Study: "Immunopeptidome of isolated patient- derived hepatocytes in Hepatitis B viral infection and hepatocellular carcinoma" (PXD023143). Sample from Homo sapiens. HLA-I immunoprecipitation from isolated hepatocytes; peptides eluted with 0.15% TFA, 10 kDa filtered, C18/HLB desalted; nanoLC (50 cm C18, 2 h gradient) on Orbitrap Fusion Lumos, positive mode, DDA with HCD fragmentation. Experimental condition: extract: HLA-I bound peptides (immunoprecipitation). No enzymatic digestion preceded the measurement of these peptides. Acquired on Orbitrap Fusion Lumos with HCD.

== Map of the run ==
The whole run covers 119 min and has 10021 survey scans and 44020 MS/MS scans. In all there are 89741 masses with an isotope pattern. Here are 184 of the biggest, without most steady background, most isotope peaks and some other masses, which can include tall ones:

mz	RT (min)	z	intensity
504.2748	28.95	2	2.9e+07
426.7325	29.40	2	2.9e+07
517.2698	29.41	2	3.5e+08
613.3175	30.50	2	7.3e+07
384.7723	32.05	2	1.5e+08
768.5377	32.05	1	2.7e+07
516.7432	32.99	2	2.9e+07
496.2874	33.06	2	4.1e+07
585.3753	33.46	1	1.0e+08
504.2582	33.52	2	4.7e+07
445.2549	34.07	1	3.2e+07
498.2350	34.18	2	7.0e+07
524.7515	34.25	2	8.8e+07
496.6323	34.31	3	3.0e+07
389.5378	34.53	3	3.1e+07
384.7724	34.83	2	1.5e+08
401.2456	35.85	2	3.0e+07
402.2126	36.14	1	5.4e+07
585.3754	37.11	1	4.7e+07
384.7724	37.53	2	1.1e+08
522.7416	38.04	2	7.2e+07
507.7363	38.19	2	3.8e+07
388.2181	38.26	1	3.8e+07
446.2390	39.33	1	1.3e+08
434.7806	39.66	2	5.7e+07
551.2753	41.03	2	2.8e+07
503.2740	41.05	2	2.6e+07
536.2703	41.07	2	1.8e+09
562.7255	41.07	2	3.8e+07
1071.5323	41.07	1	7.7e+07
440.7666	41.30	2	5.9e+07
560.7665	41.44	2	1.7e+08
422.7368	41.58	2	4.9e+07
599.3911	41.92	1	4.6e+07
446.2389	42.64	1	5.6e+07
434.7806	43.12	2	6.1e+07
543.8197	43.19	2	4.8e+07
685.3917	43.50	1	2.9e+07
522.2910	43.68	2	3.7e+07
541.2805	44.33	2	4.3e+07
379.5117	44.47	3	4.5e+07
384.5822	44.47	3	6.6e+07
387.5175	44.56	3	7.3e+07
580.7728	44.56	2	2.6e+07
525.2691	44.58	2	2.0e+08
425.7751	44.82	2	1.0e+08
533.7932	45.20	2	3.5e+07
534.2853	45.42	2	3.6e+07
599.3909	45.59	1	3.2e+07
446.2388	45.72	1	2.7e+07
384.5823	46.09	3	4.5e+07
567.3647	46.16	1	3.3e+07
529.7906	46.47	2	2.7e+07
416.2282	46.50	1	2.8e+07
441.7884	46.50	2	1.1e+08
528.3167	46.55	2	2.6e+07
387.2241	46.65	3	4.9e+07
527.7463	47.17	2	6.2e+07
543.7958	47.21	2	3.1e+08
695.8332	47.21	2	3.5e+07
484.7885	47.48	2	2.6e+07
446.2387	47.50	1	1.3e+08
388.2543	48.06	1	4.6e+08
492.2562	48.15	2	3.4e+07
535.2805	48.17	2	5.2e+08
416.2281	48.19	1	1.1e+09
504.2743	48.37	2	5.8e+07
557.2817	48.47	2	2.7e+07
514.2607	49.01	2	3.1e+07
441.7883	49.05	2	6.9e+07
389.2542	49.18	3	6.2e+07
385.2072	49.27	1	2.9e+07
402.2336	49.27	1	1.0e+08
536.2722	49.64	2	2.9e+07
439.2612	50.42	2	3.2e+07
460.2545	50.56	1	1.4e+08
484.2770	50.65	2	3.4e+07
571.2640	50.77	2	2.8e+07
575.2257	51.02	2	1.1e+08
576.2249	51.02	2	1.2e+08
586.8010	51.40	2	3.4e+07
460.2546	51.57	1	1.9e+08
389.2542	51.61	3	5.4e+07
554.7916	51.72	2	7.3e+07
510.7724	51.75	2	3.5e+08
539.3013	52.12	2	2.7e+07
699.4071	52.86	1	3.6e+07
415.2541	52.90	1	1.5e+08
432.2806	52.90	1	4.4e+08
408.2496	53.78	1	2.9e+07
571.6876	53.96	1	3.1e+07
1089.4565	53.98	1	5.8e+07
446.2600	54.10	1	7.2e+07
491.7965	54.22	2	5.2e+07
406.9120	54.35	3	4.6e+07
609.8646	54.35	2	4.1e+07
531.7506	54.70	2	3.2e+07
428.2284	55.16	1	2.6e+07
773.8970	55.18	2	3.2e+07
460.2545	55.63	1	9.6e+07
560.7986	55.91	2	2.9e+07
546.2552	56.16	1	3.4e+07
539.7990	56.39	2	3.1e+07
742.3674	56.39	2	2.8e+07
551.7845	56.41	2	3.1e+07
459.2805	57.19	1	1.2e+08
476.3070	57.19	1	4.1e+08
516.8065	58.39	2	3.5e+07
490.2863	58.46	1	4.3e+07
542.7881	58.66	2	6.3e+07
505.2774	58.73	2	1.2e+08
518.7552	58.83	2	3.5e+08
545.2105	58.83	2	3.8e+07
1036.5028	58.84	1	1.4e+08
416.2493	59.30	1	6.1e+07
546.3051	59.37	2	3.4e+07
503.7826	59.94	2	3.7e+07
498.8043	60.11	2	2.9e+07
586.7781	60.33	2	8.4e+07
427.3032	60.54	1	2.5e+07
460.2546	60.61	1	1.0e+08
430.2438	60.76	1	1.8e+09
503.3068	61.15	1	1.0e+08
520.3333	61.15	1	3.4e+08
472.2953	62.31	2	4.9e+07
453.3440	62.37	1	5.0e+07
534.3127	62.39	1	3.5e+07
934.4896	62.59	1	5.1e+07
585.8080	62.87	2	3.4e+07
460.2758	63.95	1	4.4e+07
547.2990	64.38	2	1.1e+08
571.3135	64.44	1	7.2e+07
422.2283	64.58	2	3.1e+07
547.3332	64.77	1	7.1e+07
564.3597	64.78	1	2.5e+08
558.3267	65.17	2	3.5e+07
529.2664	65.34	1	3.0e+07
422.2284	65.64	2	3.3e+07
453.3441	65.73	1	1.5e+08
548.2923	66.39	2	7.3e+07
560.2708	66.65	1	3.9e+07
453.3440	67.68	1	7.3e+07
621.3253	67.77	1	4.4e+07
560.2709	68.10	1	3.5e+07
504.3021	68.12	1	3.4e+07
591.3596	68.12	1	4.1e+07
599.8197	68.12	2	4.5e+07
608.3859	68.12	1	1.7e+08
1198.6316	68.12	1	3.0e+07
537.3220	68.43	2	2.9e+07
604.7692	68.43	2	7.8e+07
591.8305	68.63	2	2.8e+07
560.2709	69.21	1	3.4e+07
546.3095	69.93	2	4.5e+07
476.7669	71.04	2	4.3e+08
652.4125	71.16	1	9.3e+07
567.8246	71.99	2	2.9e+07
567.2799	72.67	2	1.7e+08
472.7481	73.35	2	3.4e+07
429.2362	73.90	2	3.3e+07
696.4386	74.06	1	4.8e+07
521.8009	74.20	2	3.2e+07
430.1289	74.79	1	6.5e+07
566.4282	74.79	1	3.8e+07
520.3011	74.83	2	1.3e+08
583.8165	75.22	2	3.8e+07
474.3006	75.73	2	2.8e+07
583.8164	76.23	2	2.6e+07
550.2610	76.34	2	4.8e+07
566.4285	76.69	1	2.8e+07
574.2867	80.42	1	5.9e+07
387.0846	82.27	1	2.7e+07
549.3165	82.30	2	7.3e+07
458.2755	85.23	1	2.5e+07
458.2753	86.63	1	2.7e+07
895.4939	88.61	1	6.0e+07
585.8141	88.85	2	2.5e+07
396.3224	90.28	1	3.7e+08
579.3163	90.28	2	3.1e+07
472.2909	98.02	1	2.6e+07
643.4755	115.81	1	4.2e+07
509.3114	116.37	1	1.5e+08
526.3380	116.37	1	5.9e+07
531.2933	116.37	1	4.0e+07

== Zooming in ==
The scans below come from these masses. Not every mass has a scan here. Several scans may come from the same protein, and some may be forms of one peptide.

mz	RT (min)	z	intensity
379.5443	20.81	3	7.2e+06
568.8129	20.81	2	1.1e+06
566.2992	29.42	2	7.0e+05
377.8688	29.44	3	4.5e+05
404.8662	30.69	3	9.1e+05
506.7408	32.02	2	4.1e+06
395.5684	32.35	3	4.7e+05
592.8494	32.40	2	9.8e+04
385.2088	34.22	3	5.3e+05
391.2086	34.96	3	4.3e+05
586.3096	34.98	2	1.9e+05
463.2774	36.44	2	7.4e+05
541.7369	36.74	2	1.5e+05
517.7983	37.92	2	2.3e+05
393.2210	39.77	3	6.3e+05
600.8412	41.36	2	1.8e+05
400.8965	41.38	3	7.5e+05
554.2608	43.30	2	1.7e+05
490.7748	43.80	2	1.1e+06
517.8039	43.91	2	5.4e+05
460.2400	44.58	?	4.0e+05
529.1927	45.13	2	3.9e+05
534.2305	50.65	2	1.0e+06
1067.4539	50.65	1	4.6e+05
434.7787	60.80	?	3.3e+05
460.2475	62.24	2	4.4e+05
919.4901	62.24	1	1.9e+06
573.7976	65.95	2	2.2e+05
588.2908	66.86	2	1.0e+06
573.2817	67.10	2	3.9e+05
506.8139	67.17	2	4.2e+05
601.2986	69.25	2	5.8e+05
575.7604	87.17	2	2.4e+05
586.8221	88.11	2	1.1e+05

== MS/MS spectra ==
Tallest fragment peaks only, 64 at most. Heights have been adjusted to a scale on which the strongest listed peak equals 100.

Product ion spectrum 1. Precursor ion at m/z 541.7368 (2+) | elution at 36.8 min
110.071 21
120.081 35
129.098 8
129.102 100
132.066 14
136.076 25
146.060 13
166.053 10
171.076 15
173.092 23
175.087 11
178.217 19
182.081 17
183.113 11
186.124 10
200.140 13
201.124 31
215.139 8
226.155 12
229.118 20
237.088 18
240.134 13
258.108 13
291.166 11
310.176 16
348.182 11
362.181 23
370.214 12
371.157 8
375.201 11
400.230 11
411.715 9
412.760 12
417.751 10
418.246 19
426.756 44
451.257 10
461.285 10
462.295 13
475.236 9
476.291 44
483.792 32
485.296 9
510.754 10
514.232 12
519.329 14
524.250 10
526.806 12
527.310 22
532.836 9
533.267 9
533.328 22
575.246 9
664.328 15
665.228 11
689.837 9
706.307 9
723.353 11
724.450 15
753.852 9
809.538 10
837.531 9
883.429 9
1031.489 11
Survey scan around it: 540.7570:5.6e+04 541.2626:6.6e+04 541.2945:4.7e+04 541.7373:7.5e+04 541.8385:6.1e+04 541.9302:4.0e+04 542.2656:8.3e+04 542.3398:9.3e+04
ID: no confident match

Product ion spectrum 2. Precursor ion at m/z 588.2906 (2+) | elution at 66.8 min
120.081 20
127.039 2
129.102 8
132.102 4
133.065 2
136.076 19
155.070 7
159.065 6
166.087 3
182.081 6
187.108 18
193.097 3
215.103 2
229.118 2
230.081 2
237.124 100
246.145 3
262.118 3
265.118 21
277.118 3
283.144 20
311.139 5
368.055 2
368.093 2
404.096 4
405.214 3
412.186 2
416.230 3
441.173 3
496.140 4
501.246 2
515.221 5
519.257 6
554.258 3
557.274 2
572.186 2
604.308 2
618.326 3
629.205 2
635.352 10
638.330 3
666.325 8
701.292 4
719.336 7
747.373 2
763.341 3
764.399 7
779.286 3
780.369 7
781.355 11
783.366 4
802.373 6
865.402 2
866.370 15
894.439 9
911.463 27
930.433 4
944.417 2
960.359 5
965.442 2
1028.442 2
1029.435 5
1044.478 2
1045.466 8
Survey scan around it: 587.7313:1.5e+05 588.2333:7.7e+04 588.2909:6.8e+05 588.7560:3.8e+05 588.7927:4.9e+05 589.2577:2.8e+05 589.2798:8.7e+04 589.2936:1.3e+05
ID: TYFEKNFNL
Confidence: confident
Fragment matches: 237.124 a2; 911.463 y7; 265.118 b2; 120.081 imm F; 136.076 imm Y; 635.352 y5; 894.439 y7-NH3; 764.399 y6; 519.257 internal FEKN; 783.366 b6; 132.102 y1; 930.433 b7; 246.145 y2; 262.118 internal NF; 618.326 y5-NH3; 405.214 internal FEK; 277.118 internal FE; 747.373 y6-NH3; 412.186 b3; 1044.478 b8; 229.118 y2-NH3
Another precursor seems to contribute: FYM[Oxidation]DTSHLF/2 at m/z 588.76, with 166.087 y1; 311.139 b2; 416.230 y3; 604.308 y5; 719.336 y6; 866.370 y7; 1029.435 y8

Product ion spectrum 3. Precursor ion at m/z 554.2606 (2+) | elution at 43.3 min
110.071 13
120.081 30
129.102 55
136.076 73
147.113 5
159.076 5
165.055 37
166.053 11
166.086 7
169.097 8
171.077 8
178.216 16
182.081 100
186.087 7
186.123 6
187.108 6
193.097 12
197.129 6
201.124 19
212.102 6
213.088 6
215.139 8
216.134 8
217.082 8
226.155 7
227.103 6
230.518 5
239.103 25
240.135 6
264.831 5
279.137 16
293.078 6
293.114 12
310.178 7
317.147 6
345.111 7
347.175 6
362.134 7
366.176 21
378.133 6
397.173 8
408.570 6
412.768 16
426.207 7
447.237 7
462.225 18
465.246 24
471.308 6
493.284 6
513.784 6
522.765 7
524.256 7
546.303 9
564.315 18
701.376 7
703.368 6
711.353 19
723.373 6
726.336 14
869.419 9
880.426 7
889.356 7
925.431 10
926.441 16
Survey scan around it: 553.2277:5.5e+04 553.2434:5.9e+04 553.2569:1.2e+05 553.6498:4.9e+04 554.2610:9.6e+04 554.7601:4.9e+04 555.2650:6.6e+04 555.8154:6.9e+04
ID: EVHVVM[Oxidation]TGGY
Confidence: confident
Fragment matches: 182.081 y1; 136.076 imm Y; 239.103 y2; 465.246 b4; 366.176 b3; 711.353 b6; 201.124 a2; 564.315 b5; 926.441 b9; 110.071 imm H; 546.303 b5-H2O; 869.419 b8; 397.173 y4; 426.207 b8-H2O 2+; 447.237 b4-H2O; 347.175 b6-H2O 2+; 159.076 internal TG

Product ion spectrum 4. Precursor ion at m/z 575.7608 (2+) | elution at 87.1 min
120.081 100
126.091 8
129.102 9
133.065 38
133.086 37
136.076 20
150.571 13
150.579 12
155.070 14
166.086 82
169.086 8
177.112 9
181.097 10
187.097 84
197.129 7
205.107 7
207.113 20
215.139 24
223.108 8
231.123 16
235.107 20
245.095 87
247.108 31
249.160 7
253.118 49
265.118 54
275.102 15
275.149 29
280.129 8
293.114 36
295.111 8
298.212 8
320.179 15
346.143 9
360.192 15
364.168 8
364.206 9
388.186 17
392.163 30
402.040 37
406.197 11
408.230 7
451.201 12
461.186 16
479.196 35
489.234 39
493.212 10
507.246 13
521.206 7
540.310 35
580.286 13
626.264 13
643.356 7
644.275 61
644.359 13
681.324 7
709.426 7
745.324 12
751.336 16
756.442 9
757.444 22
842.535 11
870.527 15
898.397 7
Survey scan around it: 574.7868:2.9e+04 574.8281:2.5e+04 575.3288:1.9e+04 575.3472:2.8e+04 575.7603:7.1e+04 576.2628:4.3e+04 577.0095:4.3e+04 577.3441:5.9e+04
ID: EYITPM[Oxidation]FSF
Confidence: confident
Fragment matches: 120.081 imm F; 166.086 y1; 644.275 y5; 265.118 a2; 253.118 y2; 489.234 b4-H2O; 293.114 b2; 479.196 internal PM[Oxidation]FS; 392.163 internal PM[Oxidation]F; 235.107 y2-H2O; 136.076 imm Y; 388.186 b3-H2O; 751.336 b6; 275.102 b2-H2O; 507.246 b4; 626.264 y5-H2O; 745.324 y6; 406.197 b3; 493.212 internal TPM[Oxidation]F; 346.143 internal TPM[Oxidation]; 681.324 y6-CH4SO; 898.397 b7

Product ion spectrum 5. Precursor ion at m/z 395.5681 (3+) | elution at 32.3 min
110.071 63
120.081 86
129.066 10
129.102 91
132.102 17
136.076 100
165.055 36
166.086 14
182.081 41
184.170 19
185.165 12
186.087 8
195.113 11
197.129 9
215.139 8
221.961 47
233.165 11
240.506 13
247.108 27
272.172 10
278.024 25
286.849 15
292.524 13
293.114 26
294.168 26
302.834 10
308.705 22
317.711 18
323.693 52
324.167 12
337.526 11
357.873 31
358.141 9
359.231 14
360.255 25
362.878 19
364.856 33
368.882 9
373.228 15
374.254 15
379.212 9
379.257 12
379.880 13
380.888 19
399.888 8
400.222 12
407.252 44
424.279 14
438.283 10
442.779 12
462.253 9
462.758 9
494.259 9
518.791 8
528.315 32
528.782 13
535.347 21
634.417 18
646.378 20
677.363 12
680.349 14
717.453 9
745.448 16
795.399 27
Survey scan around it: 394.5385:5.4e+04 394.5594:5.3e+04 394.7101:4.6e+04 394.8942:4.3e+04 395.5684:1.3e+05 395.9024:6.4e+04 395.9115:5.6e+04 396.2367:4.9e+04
ID: RHIKVIQQY
Confidence: confident
Fragment matches: 136.076 imm Y; 110.071 imm H; 407.252 b3; 182.081 y1; 294.168 b2; 293.114 y2-NH3; 308.705 b5-H2O 2+; 535.347 b4; 317.711 b5 2+; 634.417 b5; 374.254 b6 2+; 379.257 a3; 438.283 b7 2+

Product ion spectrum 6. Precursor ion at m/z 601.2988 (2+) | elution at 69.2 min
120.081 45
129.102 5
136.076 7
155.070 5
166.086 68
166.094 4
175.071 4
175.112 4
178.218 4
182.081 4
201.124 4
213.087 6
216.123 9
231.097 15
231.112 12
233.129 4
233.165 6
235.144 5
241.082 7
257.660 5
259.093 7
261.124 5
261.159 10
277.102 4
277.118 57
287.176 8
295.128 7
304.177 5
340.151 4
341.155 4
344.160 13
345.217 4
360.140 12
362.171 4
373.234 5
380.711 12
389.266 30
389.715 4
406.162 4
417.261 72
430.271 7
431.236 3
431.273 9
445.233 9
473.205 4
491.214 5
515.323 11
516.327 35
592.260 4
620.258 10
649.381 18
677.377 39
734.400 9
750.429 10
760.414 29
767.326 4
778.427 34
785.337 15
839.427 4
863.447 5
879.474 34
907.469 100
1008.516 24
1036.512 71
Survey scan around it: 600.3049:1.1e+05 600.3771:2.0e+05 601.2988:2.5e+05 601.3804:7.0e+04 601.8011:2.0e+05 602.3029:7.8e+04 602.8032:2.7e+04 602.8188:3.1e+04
ID: RFIPYTEEF
Confidence: confident
Fragment matches: 907.469 b7; 417.261 b3; 1036.512 b8; 166.086 y1; 277.118 y2-H2O; 120.081 imm F; 677.377 b5; 778.427 b6; 879.474 a7; 389.266 a3; 760.414 b6-H2O; 1008.516 a8; 649.381 a5; 785.337 y6; 231.097 internal TE; 344.160 internal PYT-H2O; 380.711 b6-H2O 2+; 360.140 internal TEE; 620.258 internal PYTEE; 261.159 internal FI; 750.429 a6; 445.233 b7-H2O 2+; 259.093 internal EE; 295.128 y2; 136.076 imm Y; 241.082 internal EE-H2O; 233.165 internal FI-CO; 213.087 internal TE-H2O; 304.177 b2; 491.214 internal PYTE; 257.660 b4 2+; 261.124 internal PY; 767.326 y6-H2O; 406.162 y3-H2O; 233.129 internal PY-CO; 389.715 b6 2+; 362.171 internal PYT

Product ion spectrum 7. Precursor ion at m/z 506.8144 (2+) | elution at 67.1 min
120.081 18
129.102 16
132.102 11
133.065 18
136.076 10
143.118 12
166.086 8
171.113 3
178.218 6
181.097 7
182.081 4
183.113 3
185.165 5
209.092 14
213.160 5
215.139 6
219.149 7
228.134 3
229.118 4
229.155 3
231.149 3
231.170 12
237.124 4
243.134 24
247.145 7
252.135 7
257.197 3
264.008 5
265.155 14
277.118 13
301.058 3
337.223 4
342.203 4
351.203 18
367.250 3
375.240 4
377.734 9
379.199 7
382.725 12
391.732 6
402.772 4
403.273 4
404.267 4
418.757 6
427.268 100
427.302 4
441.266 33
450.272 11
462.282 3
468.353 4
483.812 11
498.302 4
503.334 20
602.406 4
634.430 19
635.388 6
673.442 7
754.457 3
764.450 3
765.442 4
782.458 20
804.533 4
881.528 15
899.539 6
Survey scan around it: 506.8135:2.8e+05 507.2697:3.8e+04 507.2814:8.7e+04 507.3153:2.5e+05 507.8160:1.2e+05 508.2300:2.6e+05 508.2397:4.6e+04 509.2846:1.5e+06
ID: [Gln->pyro-Glu]-QPAVKKFVL
Confidence: fairly confident
Fragment matches: 441.266 b8 2+; 782.458 b7; 503.334 internal VKKF; 634.430 y5; 120.081 imm F; 351.203 a4; 881.528 b8; 209.092 b2; 382.725 b7-H2O 2+; 231.170 y2; 132.102 y1; 252.135 a3; 379.199 b4; 181.097 a2; 391.732 b7 2+; 635.388 b6; 213.160 y2-H2O; 498.302 parent-NH3 2+; 404.267 internal KKF; 804.533 y7; 427.302 internal AVKK; 402.772 y7 2+; 375.240 internal KFV; 764.450 b7-H2O; 754.457 a7; 367.250 y6 2+

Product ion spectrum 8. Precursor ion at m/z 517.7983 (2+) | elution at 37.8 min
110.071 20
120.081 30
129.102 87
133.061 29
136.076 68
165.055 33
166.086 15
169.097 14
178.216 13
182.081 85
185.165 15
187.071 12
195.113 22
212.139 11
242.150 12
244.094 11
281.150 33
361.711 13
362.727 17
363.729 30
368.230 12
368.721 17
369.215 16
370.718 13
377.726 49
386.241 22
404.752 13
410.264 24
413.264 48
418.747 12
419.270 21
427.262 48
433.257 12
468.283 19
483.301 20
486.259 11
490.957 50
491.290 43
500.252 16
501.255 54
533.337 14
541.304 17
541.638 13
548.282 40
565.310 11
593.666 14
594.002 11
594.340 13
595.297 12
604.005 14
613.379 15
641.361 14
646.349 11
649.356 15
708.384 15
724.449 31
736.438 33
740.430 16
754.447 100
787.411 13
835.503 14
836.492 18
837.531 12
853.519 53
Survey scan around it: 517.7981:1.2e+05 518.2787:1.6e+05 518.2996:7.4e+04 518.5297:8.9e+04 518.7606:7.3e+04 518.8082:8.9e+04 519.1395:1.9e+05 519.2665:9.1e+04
ID: KKEPGTLVY
Confidence: confident
Fragment matches: 754.447 b7; 182.081 y1; 136.076 imm Y; 853.519 b8; 377.726 b7 2+; 427.262 b8 2+; 736.438 b7-H2O; 281.150 y2; 386.241 b3; 468.283 internal PGTLV; 836.492 b8-NH3; 368.721 b7-H2O 2+; 369.215 b3-NH3; 649.356 y6; 835.503 b8-H2O; 641.361 b6; 368.230 b3-H2O; 418.747 b8-NH3 2+; 242.150 b4 2+

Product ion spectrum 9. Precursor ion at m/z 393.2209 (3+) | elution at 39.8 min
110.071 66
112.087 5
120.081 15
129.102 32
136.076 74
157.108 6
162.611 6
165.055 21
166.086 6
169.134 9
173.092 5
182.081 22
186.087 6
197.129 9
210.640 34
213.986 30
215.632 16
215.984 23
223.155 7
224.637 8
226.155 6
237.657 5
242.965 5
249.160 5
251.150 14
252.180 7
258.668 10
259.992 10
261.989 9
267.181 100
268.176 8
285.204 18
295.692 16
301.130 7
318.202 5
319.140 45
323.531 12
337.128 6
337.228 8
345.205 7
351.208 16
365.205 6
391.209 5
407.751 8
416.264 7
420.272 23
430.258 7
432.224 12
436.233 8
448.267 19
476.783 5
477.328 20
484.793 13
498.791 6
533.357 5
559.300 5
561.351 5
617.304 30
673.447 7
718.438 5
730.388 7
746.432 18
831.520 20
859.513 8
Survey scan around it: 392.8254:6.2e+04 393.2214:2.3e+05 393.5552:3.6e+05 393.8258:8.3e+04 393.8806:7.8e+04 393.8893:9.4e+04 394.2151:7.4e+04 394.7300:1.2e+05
ID: RKYLGQLHY
Confidence: confident
Fragment matches: 136.076 imm Y; 110.071 imm H; 319.140 y2; 617.304 y5; 420.272 a3; 182.081 y1; 831.520 a7; 448.267 b3; 285.204 b2; 746.432 b6; 215.632 b3-H2O 2+; 251.150 internal LH; 432.224 y3; 436.233 internal GQLH; 224.637 b3 2+; 268.176 b2-NH3; 859.513 b7; 223.155 internal LH-CO; 430.258 b7 2+; 301.130 y2-H2O; 730.388 y6; 186.087 internal GQ; 498.791 b8 2+; 365.205 b6-NH3 2+; 718.438 a6; 561.351 b4; 533.357 a4; 112.087 imm R-NH3

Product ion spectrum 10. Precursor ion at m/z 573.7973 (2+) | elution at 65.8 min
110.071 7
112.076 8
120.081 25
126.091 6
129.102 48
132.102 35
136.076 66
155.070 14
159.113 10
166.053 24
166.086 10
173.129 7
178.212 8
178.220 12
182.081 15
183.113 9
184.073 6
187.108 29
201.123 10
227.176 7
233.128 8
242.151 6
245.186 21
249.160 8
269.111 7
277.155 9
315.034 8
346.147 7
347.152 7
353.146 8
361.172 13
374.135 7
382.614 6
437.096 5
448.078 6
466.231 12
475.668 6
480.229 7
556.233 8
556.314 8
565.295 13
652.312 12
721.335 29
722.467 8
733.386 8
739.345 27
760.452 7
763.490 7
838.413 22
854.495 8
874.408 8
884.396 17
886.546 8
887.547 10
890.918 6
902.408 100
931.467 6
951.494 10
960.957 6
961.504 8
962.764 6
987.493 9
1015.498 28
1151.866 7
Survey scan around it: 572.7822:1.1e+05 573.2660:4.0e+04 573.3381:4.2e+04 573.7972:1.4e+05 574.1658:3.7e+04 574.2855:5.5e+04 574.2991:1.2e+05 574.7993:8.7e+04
ID: KYNM[Oxidation]VSYLL
Confidence: confident
Fragment matches: 902.408 b7; 136.076 imm Y; 132.102 y1; 187.108 internal VS; 721.335 b6-H2O; 1015.498 b8; 739.345 b6; 838.413 b7-CH4SO; 245.186 y2; 884.396 b7-H2O; 361.172 b6-H2O 2+; 652.312 b5; 159.113 internal VS-CO; 951.494 b8-CH4SO; 277.155 internal YL; 987.493 a8; 249.160 internal YL-CO; 874.408 a7; 227.176 y2-H2O

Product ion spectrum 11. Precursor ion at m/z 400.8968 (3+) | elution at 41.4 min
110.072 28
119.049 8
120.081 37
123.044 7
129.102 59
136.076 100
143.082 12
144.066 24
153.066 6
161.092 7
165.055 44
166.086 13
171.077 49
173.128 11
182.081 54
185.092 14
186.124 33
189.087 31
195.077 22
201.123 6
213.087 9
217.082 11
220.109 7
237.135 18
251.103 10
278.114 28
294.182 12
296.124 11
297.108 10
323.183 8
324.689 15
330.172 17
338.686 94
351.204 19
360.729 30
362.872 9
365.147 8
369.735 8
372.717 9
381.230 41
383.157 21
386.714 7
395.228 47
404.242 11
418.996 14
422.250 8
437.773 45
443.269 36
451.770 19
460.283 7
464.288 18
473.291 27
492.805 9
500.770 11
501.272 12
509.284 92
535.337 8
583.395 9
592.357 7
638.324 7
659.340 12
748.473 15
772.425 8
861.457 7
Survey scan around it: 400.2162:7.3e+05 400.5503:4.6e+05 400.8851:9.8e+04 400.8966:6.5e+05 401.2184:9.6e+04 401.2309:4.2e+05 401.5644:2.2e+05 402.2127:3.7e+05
ID: DTVHGKVLGKF
Confidence: confident
Fragment matches: 120.081 imm F; 443.269 y8 2+; 189.087 a2; 110.072 imm H; 351.204 y3; 464.288 y4; 748.473 y7; 166.086 y1; 294.182 y2; 217.082 b2; 492.805 y9 2+; 323.183 internal HGK; 422.250 internal VHGK; 638.324 b6

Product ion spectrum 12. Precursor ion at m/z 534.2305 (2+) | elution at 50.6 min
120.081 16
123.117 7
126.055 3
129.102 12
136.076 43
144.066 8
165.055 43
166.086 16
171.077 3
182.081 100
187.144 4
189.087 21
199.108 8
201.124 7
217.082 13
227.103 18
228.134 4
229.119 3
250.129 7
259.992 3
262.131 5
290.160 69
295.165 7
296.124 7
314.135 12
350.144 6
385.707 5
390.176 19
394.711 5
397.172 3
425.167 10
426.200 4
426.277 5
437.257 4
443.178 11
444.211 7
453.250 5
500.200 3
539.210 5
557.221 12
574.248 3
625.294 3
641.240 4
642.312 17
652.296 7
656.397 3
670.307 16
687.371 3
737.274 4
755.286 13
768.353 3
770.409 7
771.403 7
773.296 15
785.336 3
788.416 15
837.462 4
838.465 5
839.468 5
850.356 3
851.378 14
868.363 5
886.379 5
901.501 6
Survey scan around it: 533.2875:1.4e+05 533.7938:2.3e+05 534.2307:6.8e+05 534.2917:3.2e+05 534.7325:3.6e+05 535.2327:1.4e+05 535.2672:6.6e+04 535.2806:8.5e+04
ID: DTPESEGGLY
Confidence: confident
Fragment matches: 182.081 y1; 136.076 imm Y; 189.087 a2; 773.296 b8; 851.378 y8; 217.082 b2; 755.286 b8-H2O; 557.221 internal PESEGG; 314.135 b3; 443.178 b4; 425.167 b4-H2O; 296.124 b3-H2O; 295.165 y2; 868.363 b9-H2O; 886.379 b9; 228.134 internal GGL; 641.240 b6-H2O; 500.200 internal PESEG

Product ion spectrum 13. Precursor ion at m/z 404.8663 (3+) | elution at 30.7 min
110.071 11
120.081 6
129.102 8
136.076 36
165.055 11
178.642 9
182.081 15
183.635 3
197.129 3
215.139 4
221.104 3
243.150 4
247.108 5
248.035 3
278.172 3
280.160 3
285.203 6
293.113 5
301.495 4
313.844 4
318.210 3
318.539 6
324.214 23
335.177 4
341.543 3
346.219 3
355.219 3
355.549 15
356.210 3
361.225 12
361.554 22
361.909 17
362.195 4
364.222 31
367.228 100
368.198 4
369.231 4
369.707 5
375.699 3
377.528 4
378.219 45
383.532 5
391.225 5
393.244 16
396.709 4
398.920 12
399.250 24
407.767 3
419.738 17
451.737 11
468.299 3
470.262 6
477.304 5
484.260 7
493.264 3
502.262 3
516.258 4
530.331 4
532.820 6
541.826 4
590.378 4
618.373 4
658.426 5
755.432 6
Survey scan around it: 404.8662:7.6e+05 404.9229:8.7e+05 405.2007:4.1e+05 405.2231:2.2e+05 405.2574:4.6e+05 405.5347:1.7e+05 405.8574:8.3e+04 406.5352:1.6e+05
ID: RKVSFHM[Oxidation]EY
Confidence: confident
Fragment matches: 378.219 b6 2+; 136.076 imm Y; 182.081 y1; 451.737 b7 2+; 110.071 imm H; 755.432 b6; 120.081 imm F; 285.203 b2; 383.532 parent-CH4SO 3+; 293.113 y2-H2O; 369.707 b6-NH3 2+; 590.378 a5; 516.258 b8 2+; 618.373 b5; 183.635 b3-H2O 2+

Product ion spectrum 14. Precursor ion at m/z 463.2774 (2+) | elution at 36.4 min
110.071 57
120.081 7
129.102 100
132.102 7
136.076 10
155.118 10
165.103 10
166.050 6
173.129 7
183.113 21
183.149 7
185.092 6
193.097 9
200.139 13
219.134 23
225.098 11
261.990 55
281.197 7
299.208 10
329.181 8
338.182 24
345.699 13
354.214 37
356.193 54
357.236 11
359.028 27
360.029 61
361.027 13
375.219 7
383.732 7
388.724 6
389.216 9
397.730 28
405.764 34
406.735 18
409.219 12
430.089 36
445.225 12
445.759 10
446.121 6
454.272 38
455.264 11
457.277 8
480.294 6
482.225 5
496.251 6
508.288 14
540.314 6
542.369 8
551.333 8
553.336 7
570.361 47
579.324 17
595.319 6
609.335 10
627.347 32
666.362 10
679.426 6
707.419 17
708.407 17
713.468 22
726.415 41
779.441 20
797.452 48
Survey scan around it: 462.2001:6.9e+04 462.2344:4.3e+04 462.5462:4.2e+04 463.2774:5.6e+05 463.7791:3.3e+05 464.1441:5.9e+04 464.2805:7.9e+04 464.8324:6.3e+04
ID: KAVSAIHSL
Confidence: confident
Fragment matches: 110.071 imm H; 356.193 y3; 797.452 y8; 570.361 b6; 726.415 y7; 454.272 parent-H2O 2+; 354.214 b7 2+; 627.347 y6; 397.730 b8 2+; 338.182 y3-H2O; 219.134 y2; 183.113 b2-NH3; 779.441 y8-H2O; 707.419 b7; 708.407 y7-H2O; 200.139 b2; 345.699 b7-NH3 2+; 409.219 internal SAIH; 225.098 internal HS; 609.335 y6-H2O; 299.208 b3; 389.216 b8-NH3 2+; 329.181 internal AVSA; 542.369 a6; 457.277 b5; 132.102 y1; 553.336 b6-NH3; 281.197 b3-H2O; 679.426 a7; 540.314 y5; 388.724 b8-H2O 2+

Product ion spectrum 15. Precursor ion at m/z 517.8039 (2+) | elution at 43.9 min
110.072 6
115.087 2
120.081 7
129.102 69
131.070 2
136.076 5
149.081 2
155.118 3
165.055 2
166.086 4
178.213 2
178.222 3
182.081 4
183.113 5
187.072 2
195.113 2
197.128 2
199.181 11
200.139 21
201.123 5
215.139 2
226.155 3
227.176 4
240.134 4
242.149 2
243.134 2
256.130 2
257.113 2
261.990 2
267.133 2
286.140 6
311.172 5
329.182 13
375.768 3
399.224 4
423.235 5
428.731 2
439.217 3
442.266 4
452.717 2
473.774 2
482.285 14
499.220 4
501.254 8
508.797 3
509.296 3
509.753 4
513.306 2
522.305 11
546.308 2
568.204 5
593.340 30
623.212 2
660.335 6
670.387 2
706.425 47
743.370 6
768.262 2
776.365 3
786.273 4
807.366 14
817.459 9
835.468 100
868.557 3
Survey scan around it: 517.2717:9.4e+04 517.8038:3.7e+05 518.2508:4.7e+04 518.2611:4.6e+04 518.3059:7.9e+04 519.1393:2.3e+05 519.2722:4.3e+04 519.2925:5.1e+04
ID: AKELAVRTF
Confidence: confident
Fragment matches: 835.468 y7; 706.425 y6; 593.340 y5; 200.139 b2; 482.285 y8 2+; 329.182 b3; 522.305 y4; 817.459 y7-H2O; 120.081 imm F; 423.235 y3; 183.113 b2-NH3; 311.172 b3-H2O; 166.086 y1; 442.266 b4; 509.296 parent-H2O 2+ 13C; 508.797 parent-H2O 2+; 243.134 internal EL; 473.774 y8-NH3 2+; 267.133 y2; 513.306 b5; 215.139 internal EL-CO

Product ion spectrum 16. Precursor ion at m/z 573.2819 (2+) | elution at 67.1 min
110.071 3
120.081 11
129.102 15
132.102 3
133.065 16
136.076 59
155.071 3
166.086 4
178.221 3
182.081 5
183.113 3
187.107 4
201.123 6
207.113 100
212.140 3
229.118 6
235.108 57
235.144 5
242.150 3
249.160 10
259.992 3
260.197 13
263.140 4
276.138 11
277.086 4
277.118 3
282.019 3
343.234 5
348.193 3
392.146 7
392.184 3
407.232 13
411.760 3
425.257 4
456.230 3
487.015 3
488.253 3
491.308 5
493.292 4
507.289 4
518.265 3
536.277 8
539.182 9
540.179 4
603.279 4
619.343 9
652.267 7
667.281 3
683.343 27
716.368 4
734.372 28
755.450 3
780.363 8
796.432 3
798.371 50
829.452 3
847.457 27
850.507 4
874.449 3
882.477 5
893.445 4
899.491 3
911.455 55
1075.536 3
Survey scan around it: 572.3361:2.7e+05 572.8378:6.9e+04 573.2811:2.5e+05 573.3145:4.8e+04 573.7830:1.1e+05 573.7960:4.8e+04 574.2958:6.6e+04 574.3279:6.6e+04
ID: AYIDFEM[Oxidation]KI
Confidence: confident
Fragment matches: 207.113 a2; 136.076 imm Y; 235.108 b2; 911.455 y7; 798.371 y6; 734.372 y6-CH4SO; 683.343 y5; 847.457 y7-CH4SO; 260.197 y2; 407.232 y3; 276.138 internal M[Oxidation]K; 120.081 imm F; 539.182 internal DFEM[Oxidation]; 619.343 y5-CH4SO; 536.277 y4; 780.363 y6-H2O; 392.146 internal DFE; 229.118 internal ID; 201.123 internal ID-CO; 343.234 y3-CH4SO; 277.086 internal EM[Oxidation]; 893.445 y7-H2O; 132.102 y1; 456.230 y7 2+; 277.118 internal FE; 518.265 y4-H2O; 348.193 b3; 392.184 internal YID

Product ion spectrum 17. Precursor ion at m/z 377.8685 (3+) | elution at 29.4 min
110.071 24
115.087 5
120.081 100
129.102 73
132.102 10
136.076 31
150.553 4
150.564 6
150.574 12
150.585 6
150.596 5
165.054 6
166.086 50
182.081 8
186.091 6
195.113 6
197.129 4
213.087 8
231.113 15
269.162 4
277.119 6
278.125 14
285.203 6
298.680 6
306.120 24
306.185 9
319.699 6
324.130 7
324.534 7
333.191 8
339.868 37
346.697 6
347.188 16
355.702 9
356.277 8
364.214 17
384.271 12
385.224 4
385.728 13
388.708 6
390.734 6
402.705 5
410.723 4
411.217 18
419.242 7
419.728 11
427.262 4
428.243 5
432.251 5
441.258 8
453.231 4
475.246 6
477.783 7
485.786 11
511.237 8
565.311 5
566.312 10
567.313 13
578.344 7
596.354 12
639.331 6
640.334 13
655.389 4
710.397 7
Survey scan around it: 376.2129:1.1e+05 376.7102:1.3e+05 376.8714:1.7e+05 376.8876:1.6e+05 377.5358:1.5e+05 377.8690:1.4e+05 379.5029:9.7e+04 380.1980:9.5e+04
ID: RKVPDNQQF
Confidence: confident
Fragment matches: 120.081 imm F; 166.086 y1; 411.217 b7-NH3 2+; 347.188 b6-NH3 2+; 384.271 b3; 596.354 b5; 419.728 b7 2+; 355.702 b6 2+; 356.277 a3; 710.397 b6; 578.344 b5-H2O; 298.680 b5 2+; 277.119 y2-NH3; 285.203 b2; 475.246 b8-NH3 2+; 346.697 b6-H2O 2+; 410.723 b7-H2O 2+

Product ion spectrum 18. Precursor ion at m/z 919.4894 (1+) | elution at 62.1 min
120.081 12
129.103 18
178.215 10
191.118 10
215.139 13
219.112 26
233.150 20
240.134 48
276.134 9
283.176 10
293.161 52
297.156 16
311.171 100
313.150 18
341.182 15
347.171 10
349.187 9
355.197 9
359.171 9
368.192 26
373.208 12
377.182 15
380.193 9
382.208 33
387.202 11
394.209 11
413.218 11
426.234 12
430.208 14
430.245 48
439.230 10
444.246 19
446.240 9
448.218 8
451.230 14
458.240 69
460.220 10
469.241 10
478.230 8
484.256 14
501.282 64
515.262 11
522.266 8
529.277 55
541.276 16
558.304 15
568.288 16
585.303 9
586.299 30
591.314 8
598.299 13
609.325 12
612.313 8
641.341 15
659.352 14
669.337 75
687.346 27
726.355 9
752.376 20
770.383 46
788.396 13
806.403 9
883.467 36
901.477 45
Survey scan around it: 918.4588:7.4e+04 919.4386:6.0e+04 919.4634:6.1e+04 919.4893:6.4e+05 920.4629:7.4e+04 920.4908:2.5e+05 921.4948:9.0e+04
ID: [Gln->pyro-Glu]-QKAFAGTTL
Confidence: confident
Fragment matches: 311.171 b3; 669.337 b7-H2O; 458.240 b4; 501.282 a5; 529.277 b5; 240.134 b2; 430.245 a4; 770.383 b8-H2O; 901.477 parent-H2O; 586.299 b6; 687.346 b7; 219.112 internal AF; 233.150 y2; 444.246 y5-H2O; 568.288 b6-H2O; 377.182 internal FAGT; 558.304 a6; 659.352 a7; 788.396 b8; 215.139 y2-H2O; 120.081 imm F; 609.325 y6; 373.208 y4-H2O; 347.171 internal AFAG; 191.118 internal AF-CO; 283.176 a3; 276.134 internal FAG; 591.314 y6-H2O

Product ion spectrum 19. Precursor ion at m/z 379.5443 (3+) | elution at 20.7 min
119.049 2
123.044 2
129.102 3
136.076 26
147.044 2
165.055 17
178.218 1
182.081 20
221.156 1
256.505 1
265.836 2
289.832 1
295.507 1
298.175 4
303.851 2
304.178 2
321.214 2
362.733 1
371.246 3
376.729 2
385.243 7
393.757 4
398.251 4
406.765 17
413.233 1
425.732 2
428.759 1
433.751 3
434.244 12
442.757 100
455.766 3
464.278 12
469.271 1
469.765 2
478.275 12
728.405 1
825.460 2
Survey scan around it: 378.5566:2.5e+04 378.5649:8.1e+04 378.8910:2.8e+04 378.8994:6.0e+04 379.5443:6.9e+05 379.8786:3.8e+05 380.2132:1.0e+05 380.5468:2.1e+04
ID: RKRLSQDAY
Confidence: confident
Fragment matches: 442.757 b7 2+; 136.076 imm Y; 182.081 y1; 434.244 b7-NH3 2+; 478.275 b8 2+; 385.243 b6 2+; 433.751 b7-H2O 2+; 321.214 b5 2+; 469.765 b8-NH3 2+; 376.729 b6-NH3 2+; 221.156 b3 2+; 469.271 b8-H2O 2+

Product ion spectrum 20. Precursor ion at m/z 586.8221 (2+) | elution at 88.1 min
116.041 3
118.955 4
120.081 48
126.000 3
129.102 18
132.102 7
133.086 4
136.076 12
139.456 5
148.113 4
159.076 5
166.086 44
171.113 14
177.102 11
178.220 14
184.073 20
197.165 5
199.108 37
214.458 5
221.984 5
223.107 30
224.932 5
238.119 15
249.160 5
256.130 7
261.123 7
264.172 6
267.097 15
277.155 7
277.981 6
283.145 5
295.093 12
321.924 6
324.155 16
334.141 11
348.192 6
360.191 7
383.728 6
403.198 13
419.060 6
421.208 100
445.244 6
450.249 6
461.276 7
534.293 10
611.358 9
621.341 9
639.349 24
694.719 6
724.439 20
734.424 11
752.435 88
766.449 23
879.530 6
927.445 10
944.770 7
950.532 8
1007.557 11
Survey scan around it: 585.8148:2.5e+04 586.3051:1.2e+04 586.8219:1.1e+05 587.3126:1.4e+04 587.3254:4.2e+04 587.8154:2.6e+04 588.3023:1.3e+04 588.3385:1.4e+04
ID: KYFSLIPTGF
Confidence: confident
Fragment matches: 421.208 y4; 752.435 b6; 120.081 imm F; 166.086 y1; 199.108 internal PT; 223.107 y2; 639.349 b5; 724.439 a6; 324.155 y3; 238.119 internal PTG-H2O; 171.113 internal PT-CO; 403.198 y4-H2O; 136.076 imm Y; 734.424 b6-H2O; 1007.557 b9; 534.293 y5; 611.358 a5; 621.341 b5-H2O; 950.532 b8; 461.276 internal FSLI; 256.130 internal PTG; 264.172 a2; 348.192 internal FSL; 159.076 internal TG

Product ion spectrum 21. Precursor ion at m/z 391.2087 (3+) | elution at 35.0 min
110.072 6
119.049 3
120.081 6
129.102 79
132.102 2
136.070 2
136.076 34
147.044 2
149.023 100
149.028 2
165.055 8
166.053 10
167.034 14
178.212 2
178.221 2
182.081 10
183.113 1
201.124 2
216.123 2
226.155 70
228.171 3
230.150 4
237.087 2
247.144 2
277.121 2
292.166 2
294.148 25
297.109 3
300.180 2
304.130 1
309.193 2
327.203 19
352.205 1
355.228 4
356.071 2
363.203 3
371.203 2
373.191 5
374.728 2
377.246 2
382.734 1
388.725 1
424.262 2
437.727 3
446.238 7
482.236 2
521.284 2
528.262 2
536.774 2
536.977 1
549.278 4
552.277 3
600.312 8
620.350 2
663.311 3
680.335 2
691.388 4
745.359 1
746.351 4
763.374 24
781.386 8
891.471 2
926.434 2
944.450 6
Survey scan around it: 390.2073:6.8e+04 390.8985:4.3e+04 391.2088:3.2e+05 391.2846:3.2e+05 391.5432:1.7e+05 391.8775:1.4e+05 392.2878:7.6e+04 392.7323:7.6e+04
ID: VKYTQRVDY
Confidence: confident
Fragment matches: 136.076 imm Y; 763.374 y6-H2O; 182.081 y1; 781.386 y6; 944.450 y7; 228.171 b2; 297.109 y2; 552.277 y4; 663.311 y5-NH3; 680.335 y5; 528.262 y8-NH3 2+; 926.434 y7-H2O; 536.774 y8 2+; 388.725 b6 2+

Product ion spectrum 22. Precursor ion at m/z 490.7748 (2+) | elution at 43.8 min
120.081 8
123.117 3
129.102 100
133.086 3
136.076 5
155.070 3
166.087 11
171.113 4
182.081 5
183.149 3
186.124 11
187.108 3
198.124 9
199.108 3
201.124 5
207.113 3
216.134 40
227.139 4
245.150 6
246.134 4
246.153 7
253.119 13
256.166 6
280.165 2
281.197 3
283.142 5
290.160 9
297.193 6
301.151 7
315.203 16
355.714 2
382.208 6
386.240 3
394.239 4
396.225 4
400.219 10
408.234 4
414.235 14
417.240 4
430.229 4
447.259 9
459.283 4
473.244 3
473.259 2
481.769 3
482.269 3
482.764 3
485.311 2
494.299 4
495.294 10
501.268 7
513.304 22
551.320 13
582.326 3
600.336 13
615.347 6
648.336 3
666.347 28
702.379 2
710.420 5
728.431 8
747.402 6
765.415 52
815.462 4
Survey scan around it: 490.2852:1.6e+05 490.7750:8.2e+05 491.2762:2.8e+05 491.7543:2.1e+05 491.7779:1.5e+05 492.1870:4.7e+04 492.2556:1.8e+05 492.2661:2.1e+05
ID: SKVDGKLSF
Confidence: confident
Fragment matches: 765.415 y7; 216.134 b2; 666.347 y6; 315.203 b3; 414.235 internal DGKL; 253.119 y2; 551.320 y5; 166.087 y1; 186.124 internal GK; 400.219 internal KVDG; 447.259 y8 2+; 198.124 b2-H2O; 120.081 imm F; 728.431 b7; 301.151 internal DGK; 297.193 b3-H2O; 747.402 y7-H2O; 615.347 b6; 710.420 b7-H2O; 201.124 internal LS; 408.234 b8 2+; 494.299 y4; 430.229 b4; 815.462 b8; 199.108 b2-NH3; 648.336 y6-H2O; 386.240 internal GKLS; 481.769 parent-H2O 2+; 355.714 b7-H2O 2+

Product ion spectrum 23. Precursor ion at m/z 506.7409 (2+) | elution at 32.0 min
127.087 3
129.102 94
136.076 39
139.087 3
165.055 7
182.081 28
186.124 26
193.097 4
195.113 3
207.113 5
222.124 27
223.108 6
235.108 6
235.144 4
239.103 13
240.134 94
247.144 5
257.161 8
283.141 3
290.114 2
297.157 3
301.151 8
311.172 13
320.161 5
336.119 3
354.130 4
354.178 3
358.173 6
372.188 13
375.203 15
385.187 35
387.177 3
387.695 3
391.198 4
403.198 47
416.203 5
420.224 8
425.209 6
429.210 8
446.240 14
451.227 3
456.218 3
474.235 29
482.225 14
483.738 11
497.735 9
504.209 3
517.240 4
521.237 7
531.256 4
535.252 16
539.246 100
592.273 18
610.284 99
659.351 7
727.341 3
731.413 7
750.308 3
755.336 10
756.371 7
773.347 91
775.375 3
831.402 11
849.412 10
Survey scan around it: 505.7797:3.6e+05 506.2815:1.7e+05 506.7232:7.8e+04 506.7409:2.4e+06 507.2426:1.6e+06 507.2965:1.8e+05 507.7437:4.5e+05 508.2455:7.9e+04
ID: [Gln->pyro-Glu]-QKYAGKDGY
Confidence: confident
Fragment matches: 539.246 y5; 610.284 y6; 240.134 b2; 773.347 y7; 403.198 b3; 136.076 imm Y; 385.187 b3-H2O; 474.235 b4; 182.081 y1; 222.124 b2-H2O; 186.124 internal GK; 592.273 y6-H2O; 375.203 a3; 482.225 y4; 446.240 a4; 372.188 internal AGKD; 239.103 y2; 831.402 b8; 755.336 y7-H2O; 497.735 parent-H2O 2+; 420.224 internal KYAG; 301.151 internal GKD; 257.161 internal AGK; 659.351 b6; 521.237 y5-H2O; 756.371 b7-H2O; 223.108 b2-NH3; 235.108 internal YA; 358.173 internal GKDG; 416.203 b8 2+; 207.113 internal YA-CO; 531.256 b5; 354.130 y3; 336.119 y3-H2O; 387.695 b7 2+; 451.227 y8 2+; 387.177 y7 2+

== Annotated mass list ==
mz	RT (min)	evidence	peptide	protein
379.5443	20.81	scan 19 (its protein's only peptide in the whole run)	RKRLSQDAY	NCF1B (or a close relative) (rests on one peptide)
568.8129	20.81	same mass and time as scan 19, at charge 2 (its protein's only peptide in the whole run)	RKRLSQDAY	NCF1B (or a close relative) (rests on one peptide)
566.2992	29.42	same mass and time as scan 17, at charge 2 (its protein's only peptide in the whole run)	RKVPDNQQF	GTPBP2 (rests on one peptide)
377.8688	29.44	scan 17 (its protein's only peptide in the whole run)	RKVPDNQQF	GTPBP2 (rests on one peptide)
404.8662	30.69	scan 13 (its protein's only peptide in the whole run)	RKVSFHM[Oxidation]EY	SPSB3 (rests on one peptide)
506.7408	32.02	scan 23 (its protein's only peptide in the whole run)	[Gln->pyro-Glu]-QKYAGKDGY	S100A11 (rests on one peptide)
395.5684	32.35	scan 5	RHIKVIQQY	NCKAP1L
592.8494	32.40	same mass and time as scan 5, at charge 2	RHIKVIQQY	NCKAP1L
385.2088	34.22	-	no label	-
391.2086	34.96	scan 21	VKYTQRVDY	USP5
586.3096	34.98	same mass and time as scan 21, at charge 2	VKYTQRVDY	USP5
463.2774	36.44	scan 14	KAVSAIHSL	DOCK8
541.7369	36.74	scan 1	no label	-
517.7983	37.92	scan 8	KKEPGTLVY	KIAA1217
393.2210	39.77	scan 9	RKYLGQLHY	PTPN23
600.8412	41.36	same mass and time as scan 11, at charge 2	DTVHGKVLGKF	CES1
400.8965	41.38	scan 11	DTVHGKVLGKF	CES1
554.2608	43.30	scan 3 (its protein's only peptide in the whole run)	EVHVVM[Oxidation]TGGY	SLC28A1 (rests on one peptide)
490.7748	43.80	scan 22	SKVDGKLSF	VPS13C
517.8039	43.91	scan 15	AKELAVRTF	LBR
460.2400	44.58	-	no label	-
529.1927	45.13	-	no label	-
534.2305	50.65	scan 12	DTPESEGGLY	USP5
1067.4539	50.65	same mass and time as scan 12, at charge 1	DTPESEGGLY	USP5
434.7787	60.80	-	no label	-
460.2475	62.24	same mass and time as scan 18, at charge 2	[Gln->pyro-Glu]-QKAFAGTTL	APOL6
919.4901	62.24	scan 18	[Gln->pyro-Glu]-QKAFAGTTL	APOL6
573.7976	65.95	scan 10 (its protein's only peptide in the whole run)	KYNM[Oxidation]VSYLL	GPAT3 (rests on one peptide)
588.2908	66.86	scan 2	TYFEKNFNL	DOCK8
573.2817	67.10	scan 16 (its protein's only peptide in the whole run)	AYIDFEM[Oxidation]KI	SART3 (rests on one peptide)
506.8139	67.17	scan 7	[Gln->pyro-Glu]-QPAVKKFVL	PTPN23
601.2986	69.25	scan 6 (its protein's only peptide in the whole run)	RFIPYTEEF	SEC23IP (rests on one peptide)
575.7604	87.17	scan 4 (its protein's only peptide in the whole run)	EYITPM[Oxidation]FSF	NR1H4 (rests on one peptide)
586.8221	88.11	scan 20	KYFSLIPTGF	ETNK1

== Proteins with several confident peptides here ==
- Scans 2 and 14: 2 peptides of Dedicator of cytokinesis protein 8 (DOCK8, Q8NF50). These scans cover residues 1184-1192 and 1882-1890 of its 2099 residues.
- Scans 7 and 9: 2 peptides of Tyrosine-protein phosphatase non-receptor type 23 (PTPN23, Q9H3S7). These scans cover residues 23-31 and 69-77 of its 1636 residues.
- Scans 12 and 21: 2 peptides of Ubiquitin carboxyl-terminal hydrolase 5 (USP5, P45974). These scans cover residues 35-44 and 477-485 of its 858 residues.